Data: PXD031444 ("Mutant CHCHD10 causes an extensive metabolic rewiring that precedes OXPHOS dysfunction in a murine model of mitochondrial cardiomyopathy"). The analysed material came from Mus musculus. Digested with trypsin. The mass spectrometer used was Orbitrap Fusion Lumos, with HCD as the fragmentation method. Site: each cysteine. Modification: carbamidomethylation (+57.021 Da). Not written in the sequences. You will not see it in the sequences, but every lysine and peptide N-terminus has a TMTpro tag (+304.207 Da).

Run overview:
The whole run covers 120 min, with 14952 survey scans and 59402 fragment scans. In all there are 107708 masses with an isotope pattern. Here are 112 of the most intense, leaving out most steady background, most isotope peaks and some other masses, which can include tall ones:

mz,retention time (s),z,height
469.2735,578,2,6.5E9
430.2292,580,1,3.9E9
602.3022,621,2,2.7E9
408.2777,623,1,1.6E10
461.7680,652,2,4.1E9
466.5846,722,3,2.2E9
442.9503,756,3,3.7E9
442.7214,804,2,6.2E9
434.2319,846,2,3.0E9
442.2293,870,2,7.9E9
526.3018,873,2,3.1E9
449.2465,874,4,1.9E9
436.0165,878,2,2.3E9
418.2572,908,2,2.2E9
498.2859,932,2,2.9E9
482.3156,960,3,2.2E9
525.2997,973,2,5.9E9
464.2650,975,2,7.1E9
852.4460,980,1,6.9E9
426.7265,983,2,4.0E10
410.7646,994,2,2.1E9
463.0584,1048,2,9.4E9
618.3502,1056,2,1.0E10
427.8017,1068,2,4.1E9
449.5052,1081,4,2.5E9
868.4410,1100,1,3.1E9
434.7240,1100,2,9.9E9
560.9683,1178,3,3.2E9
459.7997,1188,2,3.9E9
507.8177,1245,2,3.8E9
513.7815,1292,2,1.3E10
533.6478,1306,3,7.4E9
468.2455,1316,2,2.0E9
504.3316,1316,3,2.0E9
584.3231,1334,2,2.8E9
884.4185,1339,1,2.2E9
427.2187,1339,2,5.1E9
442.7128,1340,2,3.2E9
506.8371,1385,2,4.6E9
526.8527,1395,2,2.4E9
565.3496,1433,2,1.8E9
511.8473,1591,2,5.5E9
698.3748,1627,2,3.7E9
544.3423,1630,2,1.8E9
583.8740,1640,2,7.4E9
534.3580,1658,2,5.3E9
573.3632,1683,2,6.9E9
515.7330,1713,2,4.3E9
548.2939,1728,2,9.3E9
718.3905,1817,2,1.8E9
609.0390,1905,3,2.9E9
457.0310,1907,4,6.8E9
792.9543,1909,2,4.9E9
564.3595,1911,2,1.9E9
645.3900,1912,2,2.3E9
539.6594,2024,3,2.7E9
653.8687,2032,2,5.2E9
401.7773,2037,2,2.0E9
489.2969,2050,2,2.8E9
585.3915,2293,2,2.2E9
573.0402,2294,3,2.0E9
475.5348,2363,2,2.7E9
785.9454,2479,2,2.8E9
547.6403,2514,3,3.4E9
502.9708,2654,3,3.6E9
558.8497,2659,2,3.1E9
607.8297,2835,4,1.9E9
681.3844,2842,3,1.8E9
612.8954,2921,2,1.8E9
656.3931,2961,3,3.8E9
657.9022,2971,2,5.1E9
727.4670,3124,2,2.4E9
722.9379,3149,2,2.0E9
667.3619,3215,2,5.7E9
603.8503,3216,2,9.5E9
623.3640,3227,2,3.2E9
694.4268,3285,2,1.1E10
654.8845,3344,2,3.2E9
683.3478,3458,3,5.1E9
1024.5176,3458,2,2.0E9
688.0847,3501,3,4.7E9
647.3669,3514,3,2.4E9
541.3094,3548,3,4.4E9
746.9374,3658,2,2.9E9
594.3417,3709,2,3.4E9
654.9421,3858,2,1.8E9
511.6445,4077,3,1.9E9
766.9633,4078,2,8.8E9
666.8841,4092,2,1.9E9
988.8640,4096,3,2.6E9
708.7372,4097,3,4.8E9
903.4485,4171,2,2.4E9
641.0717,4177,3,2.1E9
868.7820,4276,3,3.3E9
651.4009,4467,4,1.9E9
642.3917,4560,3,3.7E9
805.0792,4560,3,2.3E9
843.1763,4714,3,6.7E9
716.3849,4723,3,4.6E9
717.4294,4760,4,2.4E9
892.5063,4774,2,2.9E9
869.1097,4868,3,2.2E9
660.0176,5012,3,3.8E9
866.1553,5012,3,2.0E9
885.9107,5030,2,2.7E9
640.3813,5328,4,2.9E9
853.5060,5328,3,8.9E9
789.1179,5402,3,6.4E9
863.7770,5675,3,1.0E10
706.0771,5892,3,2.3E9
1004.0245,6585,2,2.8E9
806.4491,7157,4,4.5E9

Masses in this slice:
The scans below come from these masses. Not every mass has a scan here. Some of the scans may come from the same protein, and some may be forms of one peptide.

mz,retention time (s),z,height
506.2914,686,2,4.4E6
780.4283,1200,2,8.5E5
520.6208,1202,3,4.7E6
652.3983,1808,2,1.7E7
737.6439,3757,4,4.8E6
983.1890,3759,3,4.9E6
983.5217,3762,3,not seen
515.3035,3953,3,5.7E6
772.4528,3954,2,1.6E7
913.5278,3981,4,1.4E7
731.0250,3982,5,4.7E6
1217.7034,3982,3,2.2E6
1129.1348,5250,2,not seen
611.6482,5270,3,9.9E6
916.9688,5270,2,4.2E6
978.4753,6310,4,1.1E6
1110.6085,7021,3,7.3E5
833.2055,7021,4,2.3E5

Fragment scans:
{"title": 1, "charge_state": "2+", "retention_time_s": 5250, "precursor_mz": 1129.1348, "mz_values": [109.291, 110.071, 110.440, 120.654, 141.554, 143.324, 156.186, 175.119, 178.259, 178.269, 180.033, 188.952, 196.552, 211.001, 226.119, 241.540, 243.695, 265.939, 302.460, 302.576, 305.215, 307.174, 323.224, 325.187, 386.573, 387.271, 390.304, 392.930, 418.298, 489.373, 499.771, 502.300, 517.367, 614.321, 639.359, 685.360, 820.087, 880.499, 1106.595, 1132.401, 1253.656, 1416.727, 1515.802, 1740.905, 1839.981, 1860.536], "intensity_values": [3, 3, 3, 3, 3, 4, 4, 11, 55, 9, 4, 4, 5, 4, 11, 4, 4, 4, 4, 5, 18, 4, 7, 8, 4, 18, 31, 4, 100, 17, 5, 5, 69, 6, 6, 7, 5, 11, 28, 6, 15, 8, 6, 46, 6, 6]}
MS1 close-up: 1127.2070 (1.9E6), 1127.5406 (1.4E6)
Candidate: LVPQVYFPEQIHDVIR - very strong
What each peak is: {"y1": 175.119, "y3": 387.271, "y4": 502.300, "y5": 639.359, "y7": 880.499, "y9": 1106.595, "y10": 1253.656, "y11": 1416.727, "y12": 1515.802, "y14": 1740.905, "y15": 1839.981, "b1": 418.298, "b2": 517.367, "a1": 390.304, "a2": 489.373, "int. PQ": 226.119, "int. VPQ": 325.187, "immonium H": 110.071, "tag ion": 305.215}

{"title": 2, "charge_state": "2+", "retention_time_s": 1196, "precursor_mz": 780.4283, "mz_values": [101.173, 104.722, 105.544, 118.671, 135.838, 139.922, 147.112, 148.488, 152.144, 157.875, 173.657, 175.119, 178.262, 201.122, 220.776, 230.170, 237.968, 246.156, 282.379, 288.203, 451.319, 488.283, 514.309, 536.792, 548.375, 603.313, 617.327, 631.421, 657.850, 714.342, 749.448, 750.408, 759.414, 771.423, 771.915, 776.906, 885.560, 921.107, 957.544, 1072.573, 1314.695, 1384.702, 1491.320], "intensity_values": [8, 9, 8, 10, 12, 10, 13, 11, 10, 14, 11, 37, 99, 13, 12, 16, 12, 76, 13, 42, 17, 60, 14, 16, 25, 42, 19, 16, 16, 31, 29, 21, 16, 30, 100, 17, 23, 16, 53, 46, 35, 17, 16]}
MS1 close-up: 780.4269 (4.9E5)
Candidate: AVRNPDDLEAR - very strong
What each peak is: {"y1": 175.119, "y2": 246.156, "y4": 488.283, "y5": 603.313, "b3": 631.421, "b6": 957.544, "b7": 1072.573, "b7++": 536.792, "b9": 1314.695, "b9++": 657.850, "precursor-H2O++": 771.423, "precursor-NH3++": 771.915}

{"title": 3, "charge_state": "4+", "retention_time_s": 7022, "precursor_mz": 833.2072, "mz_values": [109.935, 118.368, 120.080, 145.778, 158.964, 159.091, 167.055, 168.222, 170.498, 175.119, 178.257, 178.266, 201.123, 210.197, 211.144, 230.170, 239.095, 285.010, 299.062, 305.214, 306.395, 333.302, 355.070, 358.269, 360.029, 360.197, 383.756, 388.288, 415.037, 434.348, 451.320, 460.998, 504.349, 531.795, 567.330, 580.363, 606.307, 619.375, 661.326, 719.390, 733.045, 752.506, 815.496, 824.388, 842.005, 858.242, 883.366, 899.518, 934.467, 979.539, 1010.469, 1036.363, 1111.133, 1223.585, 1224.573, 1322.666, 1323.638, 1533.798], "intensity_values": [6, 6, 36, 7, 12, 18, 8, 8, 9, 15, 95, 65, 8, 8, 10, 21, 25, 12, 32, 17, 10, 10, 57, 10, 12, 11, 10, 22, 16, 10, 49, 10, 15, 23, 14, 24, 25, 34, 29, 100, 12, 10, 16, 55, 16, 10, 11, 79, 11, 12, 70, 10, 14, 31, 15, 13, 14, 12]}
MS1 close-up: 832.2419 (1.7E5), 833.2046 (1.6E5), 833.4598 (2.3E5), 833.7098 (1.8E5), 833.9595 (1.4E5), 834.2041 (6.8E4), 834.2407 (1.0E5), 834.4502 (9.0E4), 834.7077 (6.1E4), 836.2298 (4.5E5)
Candidate: EGDLLFTVAKDPIVNVWYSVNGER - very strong
What each peak is: {"y1": 175.119, "y6": 661.326, "y7": 824.388, "y8": 1010.469, "y10": 1223.585, "y11": 1322.666, "b3": 606.307, "b4": 719.390, "b6": 979.539, "b10++": 842.005, "b11++": 899.518, "b15++": 1111.133, "int. AKD": 619.375, "immonium F": 120.080, "immonium W": 159.091, "tag ion": 305.214}

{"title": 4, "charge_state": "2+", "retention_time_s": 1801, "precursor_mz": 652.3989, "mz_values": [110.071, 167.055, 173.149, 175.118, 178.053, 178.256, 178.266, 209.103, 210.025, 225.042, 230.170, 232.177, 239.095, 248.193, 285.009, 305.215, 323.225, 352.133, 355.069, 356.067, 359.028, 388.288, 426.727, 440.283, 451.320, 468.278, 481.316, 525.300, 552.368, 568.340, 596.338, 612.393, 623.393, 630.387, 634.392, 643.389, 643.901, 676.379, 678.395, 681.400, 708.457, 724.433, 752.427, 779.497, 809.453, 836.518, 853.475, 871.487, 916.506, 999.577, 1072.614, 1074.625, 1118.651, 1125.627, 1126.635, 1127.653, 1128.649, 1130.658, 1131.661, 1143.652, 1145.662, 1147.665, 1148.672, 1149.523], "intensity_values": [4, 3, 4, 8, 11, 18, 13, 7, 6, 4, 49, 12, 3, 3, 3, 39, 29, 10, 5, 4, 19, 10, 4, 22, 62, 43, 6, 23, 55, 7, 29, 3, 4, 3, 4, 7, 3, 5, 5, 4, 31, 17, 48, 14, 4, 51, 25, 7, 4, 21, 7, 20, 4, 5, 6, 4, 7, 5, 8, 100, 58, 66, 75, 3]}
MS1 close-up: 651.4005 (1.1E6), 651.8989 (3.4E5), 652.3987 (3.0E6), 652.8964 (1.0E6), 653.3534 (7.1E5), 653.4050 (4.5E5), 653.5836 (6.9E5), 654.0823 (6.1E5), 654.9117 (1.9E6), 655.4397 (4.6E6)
Candidate: YGAGVTK - very strong
What each peak is: {"y1": 451.320, "y2": 552.368, "y4": 708.457, "y5": 779.497, "y6": 836.518, "b1": 468.278, "b2": 525.300, "b3": 596.338, "b5": 752.427, "b6": 853.475, "a1": 440.283, "a3": 568.340, "a5": 724.433, "precursor-H2O++": 643.389, "tag ion": 305.215}

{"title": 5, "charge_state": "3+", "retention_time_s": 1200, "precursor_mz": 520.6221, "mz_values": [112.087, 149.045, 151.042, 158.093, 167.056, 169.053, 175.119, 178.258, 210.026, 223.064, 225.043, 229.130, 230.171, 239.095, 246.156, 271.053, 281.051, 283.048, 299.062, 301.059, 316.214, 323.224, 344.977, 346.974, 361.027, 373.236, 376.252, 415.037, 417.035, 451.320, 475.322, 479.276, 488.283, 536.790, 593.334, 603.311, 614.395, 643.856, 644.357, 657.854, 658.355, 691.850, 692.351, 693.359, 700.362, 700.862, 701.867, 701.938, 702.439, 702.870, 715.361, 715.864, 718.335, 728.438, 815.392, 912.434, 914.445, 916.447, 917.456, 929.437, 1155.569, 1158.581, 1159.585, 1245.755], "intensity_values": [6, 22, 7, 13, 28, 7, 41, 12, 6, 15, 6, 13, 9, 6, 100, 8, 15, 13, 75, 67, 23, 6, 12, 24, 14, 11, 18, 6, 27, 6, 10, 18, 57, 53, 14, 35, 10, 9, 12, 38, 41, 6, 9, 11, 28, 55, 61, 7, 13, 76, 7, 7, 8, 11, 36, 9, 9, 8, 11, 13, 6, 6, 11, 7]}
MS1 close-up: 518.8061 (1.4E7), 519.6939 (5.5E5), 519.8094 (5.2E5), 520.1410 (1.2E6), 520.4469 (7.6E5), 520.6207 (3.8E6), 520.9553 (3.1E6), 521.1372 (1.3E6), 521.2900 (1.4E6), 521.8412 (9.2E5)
Same neutral mass as scan 2, at another charge and at about the same time. Recurring here: that scan's b7++, b9++, y1, y2, y4 and y5.
Candidate: AVRNPDDLEAR - very strong
What each peak is: {"y1": 175.119, "y2": 246.156, "y4": 488.283, "y5": 603.311, "y6": 718.335, "y7": 815.392, "y8": 929.437, "b1": 376.252, "b2": 475.322, "b3++": 316.214, "b4++": 373.236, "b6++": 479.276, "b7++": 536.790, "b8++": 593.334, "b9++": 657.854, "y1-NH3": 158.093, "y2-NH3": 229.130, "b3-NH3": 614.395, "b4-NH3": 728.438, "immonium R-NH3": 112.087, "b9++ M+1": 658.355}

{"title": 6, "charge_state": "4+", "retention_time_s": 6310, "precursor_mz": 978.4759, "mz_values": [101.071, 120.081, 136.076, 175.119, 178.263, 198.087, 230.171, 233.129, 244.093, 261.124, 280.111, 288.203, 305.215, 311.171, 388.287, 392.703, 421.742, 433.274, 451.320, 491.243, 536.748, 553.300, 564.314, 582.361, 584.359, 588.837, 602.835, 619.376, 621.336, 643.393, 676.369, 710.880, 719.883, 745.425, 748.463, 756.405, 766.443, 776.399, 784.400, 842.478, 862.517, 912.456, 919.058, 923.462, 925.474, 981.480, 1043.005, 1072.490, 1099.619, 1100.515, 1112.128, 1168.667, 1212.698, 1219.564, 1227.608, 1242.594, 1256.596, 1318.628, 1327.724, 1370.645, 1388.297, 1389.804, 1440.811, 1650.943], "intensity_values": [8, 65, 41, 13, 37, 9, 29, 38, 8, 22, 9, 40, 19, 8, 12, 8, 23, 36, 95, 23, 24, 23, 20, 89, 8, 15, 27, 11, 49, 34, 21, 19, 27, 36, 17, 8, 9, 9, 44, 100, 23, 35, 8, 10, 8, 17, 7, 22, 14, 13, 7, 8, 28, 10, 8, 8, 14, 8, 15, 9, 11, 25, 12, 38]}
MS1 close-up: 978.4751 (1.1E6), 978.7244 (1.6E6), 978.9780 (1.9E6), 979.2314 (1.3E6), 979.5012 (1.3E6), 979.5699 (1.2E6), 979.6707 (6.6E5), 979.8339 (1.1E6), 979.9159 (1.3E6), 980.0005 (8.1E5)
Candidate: QMGYQCFVSFFDLRDPSQIDSNEPYMK - strong
What each peak is: {"y1": 451.320, "y2": 582.361, "y3": 745.425, "y4": 842.478, "y4++": 421.742, "b1": 433.274, "b2": 564.314, "b3": 621.336, "b4": 784.400, "b5": 912.456, "b6": 1072.490, "b7": 1219.564, "b8": 1318.628, "a4": 756.405, "int. PY-CO": 233.129, "int. NE": 244.093, "int. PY": 261.124, "immonium Q": 101.071, "immonium F": 120.081, "immonium Y": 136.076, "tag ion": 305.215}

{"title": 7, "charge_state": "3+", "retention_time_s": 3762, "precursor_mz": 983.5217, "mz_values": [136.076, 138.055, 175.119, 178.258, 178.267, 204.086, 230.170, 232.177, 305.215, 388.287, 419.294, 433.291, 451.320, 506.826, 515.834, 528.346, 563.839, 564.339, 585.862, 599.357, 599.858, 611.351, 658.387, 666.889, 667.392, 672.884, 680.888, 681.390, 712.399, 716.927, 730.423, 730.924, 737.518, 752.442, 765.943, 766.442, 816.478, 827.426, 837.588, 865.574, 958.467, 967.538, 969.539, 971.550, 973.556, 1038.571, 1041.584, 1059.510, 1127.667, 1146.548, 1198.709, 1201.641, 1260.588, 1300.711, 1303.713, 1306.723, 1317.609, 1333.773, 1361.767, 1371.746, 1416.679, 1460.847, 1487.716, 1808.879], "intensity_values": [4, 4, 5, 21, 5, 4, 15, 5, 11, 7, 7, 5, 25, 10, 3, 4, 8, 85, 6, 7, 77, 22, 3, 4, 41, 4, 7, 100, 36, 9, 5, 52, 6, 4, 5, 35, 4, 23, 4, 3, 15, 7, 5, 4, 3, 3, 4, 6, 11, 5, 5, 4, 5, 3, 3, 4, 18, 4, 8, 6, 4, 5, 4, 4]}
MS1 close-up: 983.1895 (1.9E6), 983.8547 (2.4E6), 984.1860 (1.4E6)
Candidate: KGAFDAYVAVGGGSTMDTCK with an M+1 precursor - very strong
What each peak is: {"y1": 451.320, "y2": 611.351, "y3": 712.399, "y4": 827.426, "y5": 958.467, "y6": 1059.510, "y7": 1146.548, "y9": 1260.588, "y10": 1317.609, "y11": 1416.679, "y12": 1487.716, "b1": 737.518, "b3": 865.574, "b3++": 433.291, "b4++": 506.826, "b5": 1127.667, "b5++": 564.339, "b6": 1198.709, "b6++": 599.858, "b7": 1361.767, "b7++": 681.390, "b8": 1460.847, "b8++": 730.924, "b9++": 766.442, "a3": 837.588, "a7": 1333.773, "immonium Y": 136.076, "tag ion": 305.215}

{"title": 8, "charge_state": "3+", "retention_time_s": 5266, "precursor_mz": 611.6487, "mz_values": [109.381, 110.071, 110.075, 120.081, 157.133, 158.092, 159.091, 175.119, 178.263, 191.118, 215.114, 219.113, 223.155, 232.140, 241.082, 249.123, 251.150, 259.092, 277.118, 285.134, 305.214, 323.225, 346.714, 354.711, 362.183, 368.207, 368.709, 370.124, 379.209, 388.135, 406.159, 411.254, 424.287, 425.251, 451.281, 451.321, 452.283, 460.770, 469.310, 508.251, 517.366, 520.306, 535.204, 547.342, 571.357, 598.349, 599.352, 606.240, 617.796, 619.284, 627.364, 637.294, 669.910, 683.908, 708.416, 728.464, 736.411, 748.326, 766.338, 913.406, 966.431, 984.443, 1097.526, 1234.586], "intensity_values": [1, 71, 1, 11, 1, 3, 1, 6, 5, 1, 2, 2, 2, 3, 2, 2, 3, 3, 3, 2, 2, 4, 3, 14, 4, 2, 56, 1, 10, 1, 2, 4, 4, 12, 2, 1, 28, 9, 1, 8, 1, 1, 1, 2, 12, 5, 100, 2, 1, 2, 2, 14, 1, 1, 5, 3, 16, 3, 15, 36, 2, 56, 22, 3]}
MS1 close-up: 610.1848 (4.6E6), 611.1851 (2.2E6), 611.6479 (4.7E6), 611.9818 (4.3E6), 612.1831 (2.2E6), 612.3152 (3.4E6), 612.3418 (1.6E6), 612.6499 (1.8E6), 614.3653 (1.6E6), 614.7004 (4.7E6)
Candidate: FFHLAFEEEFGR - very strong
What each peak is: {"y1": 175.119, "y2": 232.140, "y3": 379.209, "y4": 508.251, "y5": 637.294, "y6": 766.338, "y7": 913.406, "y8": 984.443, "y9": 1097.526, "y10": 1234.586, "y10++": 617.796, "b1": 452.283, "b2": 599.352, "b3": 736.411, "b3++": 368.709, "b4++": 425.251, "b5++": 460.770, "y1-NH3": 158.092, "y2-NH3": 215.114, "y3-NH3": 362.183, "y5-H2O": 619.284, "y6-H2O": 748.326, "y8-H2O": 966.431, "a1": 424.287, "a2": 571.357, "a3": 708.416, "int. AF-CO": 191.118, "int. AF": 219.113, "int. HL-CO": 223.155, "int. EE-H2O": 241.082, "int. FE-CO": 249.123, "int. HL": 251.150, "int. EE": 259.092, "int. FE": 277.118, "int. FH": 285.134, "int. EEE-H2O": 370.124, "int. EEE": 388.135, "int. FEE": 406.159, "int. FEEE": 535.204, "immonium H": 110.071, "immonium F": 120.081, "tag ion": 305.214}

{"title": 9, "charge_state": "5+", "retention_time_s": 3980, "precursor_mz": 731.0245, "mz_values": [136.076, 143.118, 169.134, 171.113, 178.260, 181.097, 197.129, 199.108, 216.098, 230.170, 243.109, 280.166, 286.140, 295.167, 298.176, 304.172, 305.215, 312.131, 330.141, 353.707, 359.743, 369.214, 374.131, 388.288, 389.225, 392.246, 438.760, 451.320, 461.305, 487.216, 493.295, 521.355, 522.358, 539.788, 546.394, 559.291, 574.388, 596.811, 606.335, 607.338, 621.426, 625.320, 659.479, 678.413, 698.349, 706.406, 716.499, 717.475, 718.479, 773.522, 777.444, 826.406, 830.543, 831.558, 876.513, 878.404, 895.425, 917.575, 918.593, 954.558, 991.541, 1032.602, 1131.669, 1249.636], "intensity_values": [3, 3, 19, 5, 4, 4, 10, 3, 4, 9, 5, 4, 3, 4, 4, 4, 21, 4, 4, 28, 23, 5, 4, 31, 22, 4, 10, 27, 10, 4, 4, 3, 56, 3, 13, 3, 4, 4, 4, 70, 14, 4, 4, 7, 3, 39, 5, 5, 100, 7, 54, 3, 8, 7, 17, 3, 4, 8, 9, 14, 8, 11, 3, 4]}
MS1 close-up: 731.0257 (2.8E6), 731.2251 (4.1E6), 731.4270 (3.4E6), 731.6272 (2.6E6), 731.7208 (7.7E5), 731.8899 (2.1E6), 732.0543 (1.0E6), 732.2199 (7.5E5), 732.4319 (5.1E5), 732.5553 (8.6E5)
Candidate: STNVAVDSGGGLLKPTVASQNQSLPVAK - very strong
What each peak is: {"y1": 451.320, "y2": 522.358, "y3": 621.426, "y4": 718.479, "y4++": 359.743, "y5": 831.558, "y6": 918.593, "b1": 392.246, "b2": 493.295, "b3": 607.338, "b4": 706.406, "b5": 777.444, "b6": 876.513, "b7": 991.541, "b11": 1249.636, "b14++": 954.558, "a4": 678.413, "int. VA-CO": 143.118, "int. PV-CO": 169.134, "int. VA": 171.113, "int. PT-H2O": 181.097, "int. PV": 197.129, "int. PT": 199.108, "int. TN": 216.098, "int. QN": 243.109, "int. PTV-H2O": 280.166, "int. AVD": 286.140, "int. PTV": 298.176, "int. SQN-H2O": 312.131, "int. SQN": 330.141, "int. PTVA": 369.214, "int. LK": 546.394, "int. LLK": 659.479, "int. GLLK": 716.499, "tag ion": 305.215}

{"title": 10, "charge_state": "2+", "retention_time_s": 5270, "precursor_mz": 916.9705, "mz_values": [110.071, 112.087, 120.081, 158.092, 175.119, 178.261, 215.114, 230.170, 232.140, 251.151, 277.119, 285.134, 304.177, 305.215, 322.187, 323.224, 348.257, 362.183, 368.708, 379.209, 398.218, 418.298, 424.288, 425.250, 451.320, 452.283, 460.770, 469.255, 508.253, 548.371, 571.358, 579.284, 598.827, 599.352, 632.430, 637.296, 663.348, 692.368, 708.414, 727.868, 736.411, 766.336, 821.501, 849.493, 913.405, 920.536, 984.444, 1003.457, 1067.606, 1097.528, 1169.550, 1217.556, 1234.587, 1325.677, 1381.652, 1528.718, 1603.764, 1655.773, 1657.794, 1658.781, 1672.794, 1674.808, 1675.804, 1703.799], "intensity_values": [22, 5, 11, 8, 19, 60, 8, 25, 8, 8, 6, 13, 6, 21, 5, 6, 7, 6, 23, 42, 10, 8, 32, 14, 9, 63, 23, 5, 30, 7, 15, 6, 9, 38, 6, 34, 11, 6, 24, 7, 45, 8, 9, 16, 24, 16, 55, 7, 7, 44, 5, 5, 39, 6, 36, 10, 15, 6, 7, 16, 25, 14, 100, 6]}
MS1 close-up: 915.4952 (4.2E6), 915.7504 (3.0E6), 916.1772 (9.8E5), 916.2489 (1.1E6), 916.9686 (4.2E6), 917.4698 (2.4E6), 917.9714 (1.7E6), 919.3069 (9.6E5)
The same neutral mass as scan 8, in a different charge state and at about the same time. The peaks in common include scan 8's y3, y4, y5, y6, y7, y8, y9 and y10.
Candidate: FFHLAFEEEFGR - very strong
What each peak is: {"y1": 175.119, "y2": 232.140, "y3": 379.209, "y4": 508.253, "y5": 637.296, "y6": 766.336, "y7": 913.405, "y8": 984.444, "y9": 1097.528, "y10": 1234.587, "y11": 1381.652, "b1": 452.283, "b2": 599.352, "b3": 736.411, "b4": 849.493, "b5": 920.536, "b6": 1067.606, "b7++": 598.827, "b8": 1325.677, "b8++": 663.348, "b9++": 727.868, "y1-NH3": 158.092, "y2-NH3": 215.114, "y3-NH3": 362.183, "y10-NH3": 1217.556, "a1": 424.288, "a2": 571.358, "a3": 708.414, "a4": 821.501, "int. HL": 251.151, "int. FE": 277.119, "int. FH": 285.134, "int. HLA": 322.187, "int. FHL": 398.218, "int. FHLA": 469.255, "immonium H": 110.071, "immonium R-NH3": 112.087, "immonium F": 120.081, "tag ion": 305.215}

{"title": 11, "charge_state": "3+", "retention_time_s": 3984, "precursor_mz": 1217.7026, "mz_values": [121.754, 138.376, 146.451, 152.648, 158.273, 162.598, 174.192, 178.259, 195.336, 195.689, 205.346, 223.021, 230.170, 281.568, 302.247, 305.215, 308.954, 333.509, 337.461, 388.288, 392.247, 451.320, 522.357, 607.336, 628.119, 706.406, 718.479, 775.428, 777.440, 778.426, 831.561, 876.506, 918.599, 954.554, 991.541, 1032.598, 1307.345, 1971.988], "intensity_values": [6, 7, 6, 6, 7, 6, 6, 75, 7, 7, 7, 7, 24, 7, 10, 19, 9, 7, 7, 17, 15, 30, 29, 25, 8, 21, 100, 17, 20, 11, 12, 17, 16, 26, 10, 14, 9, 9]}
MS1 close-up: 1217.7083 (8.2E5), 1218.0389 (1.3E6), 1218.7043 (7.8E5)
The same neutral mass as scan 9, at another charge and at about the same time. The peaks in common include that scan's b6, b7, b14++, y1, y2, y4, y5 and y6.
Candidate: STNVAVDSGGGLLKPTVASQNQSLPVAK - strong
What each peak is: {"y1": 451.320, "y2": 522.357, "y4": 718.479, "y5": 831.561, "y6": 918.599, "b1": 392.247, "b3": 607.336, "b4": 706.406, "b5": 777.440, "b6": 876.506, "b7": 991.541, "b14++": 954.554, "tag ion": 305.215}

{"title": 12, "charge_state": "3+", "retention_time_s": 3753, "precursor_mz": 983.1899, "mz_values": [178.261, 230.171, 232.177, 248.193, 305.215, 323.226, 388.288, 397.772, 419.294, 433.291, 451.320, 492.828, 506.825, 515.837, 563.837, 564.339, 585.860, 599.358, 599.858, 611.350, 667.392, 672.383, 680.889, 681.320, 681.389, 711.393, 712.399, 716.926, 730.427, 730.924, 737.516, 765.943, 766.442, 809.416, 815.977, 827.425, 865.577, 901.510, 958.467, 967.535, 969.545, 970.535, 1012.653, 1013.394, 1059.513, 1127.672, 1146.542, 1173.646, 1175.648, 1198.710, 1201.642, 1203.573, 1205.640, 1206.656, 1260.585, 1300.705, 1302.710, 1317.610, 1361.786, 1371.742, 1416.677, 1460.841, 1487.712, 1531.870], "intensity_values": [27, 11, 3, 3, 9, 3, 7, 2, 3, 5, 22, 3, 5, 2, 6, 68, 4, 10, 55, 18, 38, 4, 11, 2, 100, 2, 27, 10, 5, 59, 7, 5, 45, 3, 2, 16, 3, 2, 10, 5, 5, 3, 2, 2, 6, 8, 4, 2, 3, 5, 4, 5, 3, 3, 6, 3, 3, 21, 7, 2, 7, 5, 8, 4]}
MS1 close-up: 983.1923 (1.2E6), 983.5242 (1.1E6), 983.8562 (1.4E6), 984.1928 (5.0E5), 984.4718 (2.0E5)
Candidate: KGAFDAYVAVGGGSTMDTCK - very strong
What each peak is: {"y1": 451.320, "y2": 611.350, "y3": 712.399, "y4": 827.425, "y5": 958.467, "y6": 1059.513, "y7": 1146.542, "y8": 1203.573, "y9": 1260.585, "y10": 1317.610, "y11": 1416.677, "y12": 1487.712, "b1": 737.516, "b2++": 397.772, "b3": 865.577, "b3++": 433.291, "b4": 1012.653, "b4++": 506.825, "b5": 1127.672, "b5++": 564.339, "b6": 1198.710, "b6++": 599.858, "b7++": 681.389, "b8": 1460.841, "b8++": 730.924, "b9": 1531.870, "b9++": 766.442, "b10++": 815.977, "b13++": 901.510, "y4-H2O": 809.416, "b7-H2O++": 672.383, "tag ion": 305.215}

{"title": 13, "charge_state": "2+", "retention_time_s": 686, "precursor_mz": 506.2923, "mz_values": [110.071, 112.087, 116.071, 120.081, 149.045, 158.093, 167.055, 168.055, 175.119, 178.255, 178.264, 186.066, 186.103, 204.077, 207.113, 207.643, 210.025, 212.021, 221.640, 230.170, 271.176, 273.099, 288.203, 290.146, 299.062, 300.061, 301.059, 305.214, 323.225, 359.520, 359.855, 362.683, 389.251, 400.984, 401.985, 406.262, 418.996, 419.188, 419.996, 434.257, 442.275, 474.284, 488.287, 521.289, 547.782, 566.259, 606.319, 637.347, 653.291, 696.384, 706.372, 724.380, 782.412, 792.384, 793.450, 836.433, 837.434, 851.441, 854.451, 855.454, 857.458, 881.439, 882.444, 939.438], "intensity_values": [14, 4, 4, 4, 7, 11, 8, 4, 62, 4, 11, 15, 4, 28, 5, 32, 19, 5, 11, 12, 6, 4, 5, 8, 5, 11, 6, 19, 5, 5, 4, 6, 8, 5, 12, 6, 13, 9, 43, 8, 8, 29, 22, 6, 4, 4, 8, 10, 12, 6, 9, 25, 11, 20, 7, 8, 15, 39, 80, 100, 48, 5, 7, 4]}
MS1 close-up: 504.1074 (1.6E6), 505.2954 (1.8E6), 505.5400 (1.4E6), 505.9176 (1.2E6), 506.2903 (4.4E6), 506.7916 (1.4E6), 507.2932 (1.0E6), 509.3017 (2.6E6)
Candidate: TSSGSIR - strong
What each peak is: {"y1": 175.119, "y2": 288.203, "y6": 606.319, "b1": 406.262, "b4": 637.347, "b5": 724.380, "y1-NH3": 158.093, "y2-NH3": 271.176, "b5-H2O": 706.372, "a5": 696.384, "immonium R-NH3": 112.087, "tag ion": 305.214}

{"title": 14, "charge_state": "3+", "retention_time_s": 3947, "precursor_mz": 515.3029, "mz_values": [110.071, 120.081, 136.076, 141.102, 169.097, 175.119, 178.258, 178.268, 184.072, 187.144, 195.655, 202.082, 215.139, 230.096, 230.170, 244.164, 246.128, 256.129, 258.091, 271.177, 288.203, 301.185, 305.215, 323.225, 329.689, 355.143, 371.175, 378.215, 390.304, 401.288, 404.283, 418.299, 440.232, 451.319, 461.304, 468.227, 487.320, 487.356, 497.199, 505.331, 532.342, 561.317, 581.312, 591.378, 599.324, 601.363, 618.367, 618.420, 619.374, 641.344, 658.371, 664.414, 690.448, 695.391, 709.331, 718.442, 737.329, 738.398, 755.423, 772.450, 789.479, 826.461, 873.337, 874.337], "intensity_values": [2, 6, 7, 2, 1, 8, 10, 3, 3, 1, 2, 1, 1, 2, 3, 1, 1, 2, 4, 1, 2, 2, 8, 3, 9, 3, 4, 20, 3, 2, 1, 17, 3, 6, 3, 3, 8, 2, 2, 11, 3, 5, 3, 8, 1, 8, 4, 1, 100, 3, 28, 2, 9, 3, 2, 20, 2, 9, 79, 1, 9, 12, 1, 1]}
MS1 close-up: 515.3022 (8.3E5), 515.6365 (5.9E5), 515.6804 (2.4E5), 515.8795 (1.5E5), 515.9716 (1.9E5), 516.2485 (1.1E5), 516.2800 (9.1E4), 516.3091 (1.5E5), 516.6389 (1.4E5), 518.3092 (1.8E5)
Candidate: LSNVAPPCILR - very strong
What each peak is: {"y1": 175.119, "y2": 288.203, "y3": 401.288, "y4": 561.317, "y5": 658.371, "y5++": 329.689, "y6": 755.423, "y6++": 378.215, "y7": 826.461, "b1": 418.299, "b2": 505.331, "b3": 619.374, "b4": 718.442, "b5": 789.479, "y2-NH3": 271.177, "y5-NH3": 641.344, "y6-NH3": 738.398, "b2-H2O": 487.320, "b3-H2O": 601.363, "b5-NH3": 772.450, "a1": 390.304, "a3": 591.378, "a4": 690.448, "int. AP-CO": 141.102, "int. AP": 169.097, "int. SN-H2O": 184.072, "int. SN": 202.082, "int. PC-CO": 230.096, "int. PC": 258.091, "int. PPC": 355.143, "int. PCI": 371.175, "int. PPCI": 468.227, "int. PPCIL": 581.312, "tag ion": 305.215}

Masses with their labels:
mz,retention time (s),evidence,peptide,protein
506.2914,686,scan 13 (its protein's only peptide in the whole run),TSSGSIR,Fam98a (rests on one peptide)
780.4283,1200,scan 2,AVRNPDDLEAR,Adhfe1
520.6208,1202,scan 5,AVRNPDDLEAR,Adhfe1
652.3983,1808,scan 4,YGAGVTK,Adhfe1
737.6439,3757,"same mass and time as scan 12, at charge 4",KGAFDAYVAVGGGSTMDTCK,Adhfe1
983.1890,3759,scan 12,KGAFDAYVAVGGGSTMDTCK,Adhfe1
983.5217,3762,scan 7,KGAFDAYVAVGGGSTMDTCK with an M+1 precursor,Adhfe1
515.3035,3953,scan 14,LSNVAPPCILR,Mapre3
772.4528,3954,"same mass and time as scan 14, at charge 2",LSNVAPPCILR,Mapre3
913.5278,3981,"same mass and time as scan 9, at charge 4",STNVAVDSGGGLLKPTVASQNQSLPVAK,a variant or close relative of Picalm
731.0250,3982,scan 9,STNVAVDSGGGLLKPTVASQNQSLPVAK,a variant or close relative of Picalm
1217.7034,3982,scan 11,STNVAVDSGGGLLKPTVASQNQSLPVAK,a variant or close relative of Picalm
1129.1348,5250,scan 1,LVPQVYFPEQIHDVIR,Nceh1
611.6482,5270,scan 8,FFHLAFEEEFGR,Eif3i
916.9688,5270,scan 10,FFHLAFEEEFGR,Eif3i
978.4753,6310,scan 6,QMGYQCFVSFFDLRDPSQIDSNEPYMK,Eif3i
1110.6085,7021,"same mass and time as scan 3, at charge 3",EGDLLFTVAKDPIVNVWYSVNGER,Eif3i
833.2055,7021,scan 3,EGDLLFTVAKDPIVNVWYSVNGER,Eif3i

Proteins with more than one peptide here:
- Scans 2, 4, 5, 7 and 12: 3 peptides of Hydroxyacid-oxoacid transhydrogenase, mitochondrial (Adhfe1, Q8R0N6). These scans cover residues 54-60, 126-145 and 295-305 of its 465 residues.
- Scans 3, 6, 8 and 10: 3 peptides of Eukaryotic translation initiation factor 3 subunit I (Eif3i, Q9QZD9). These scans cover residues 21-44, 115-141 and 269-280 of its 325 residues.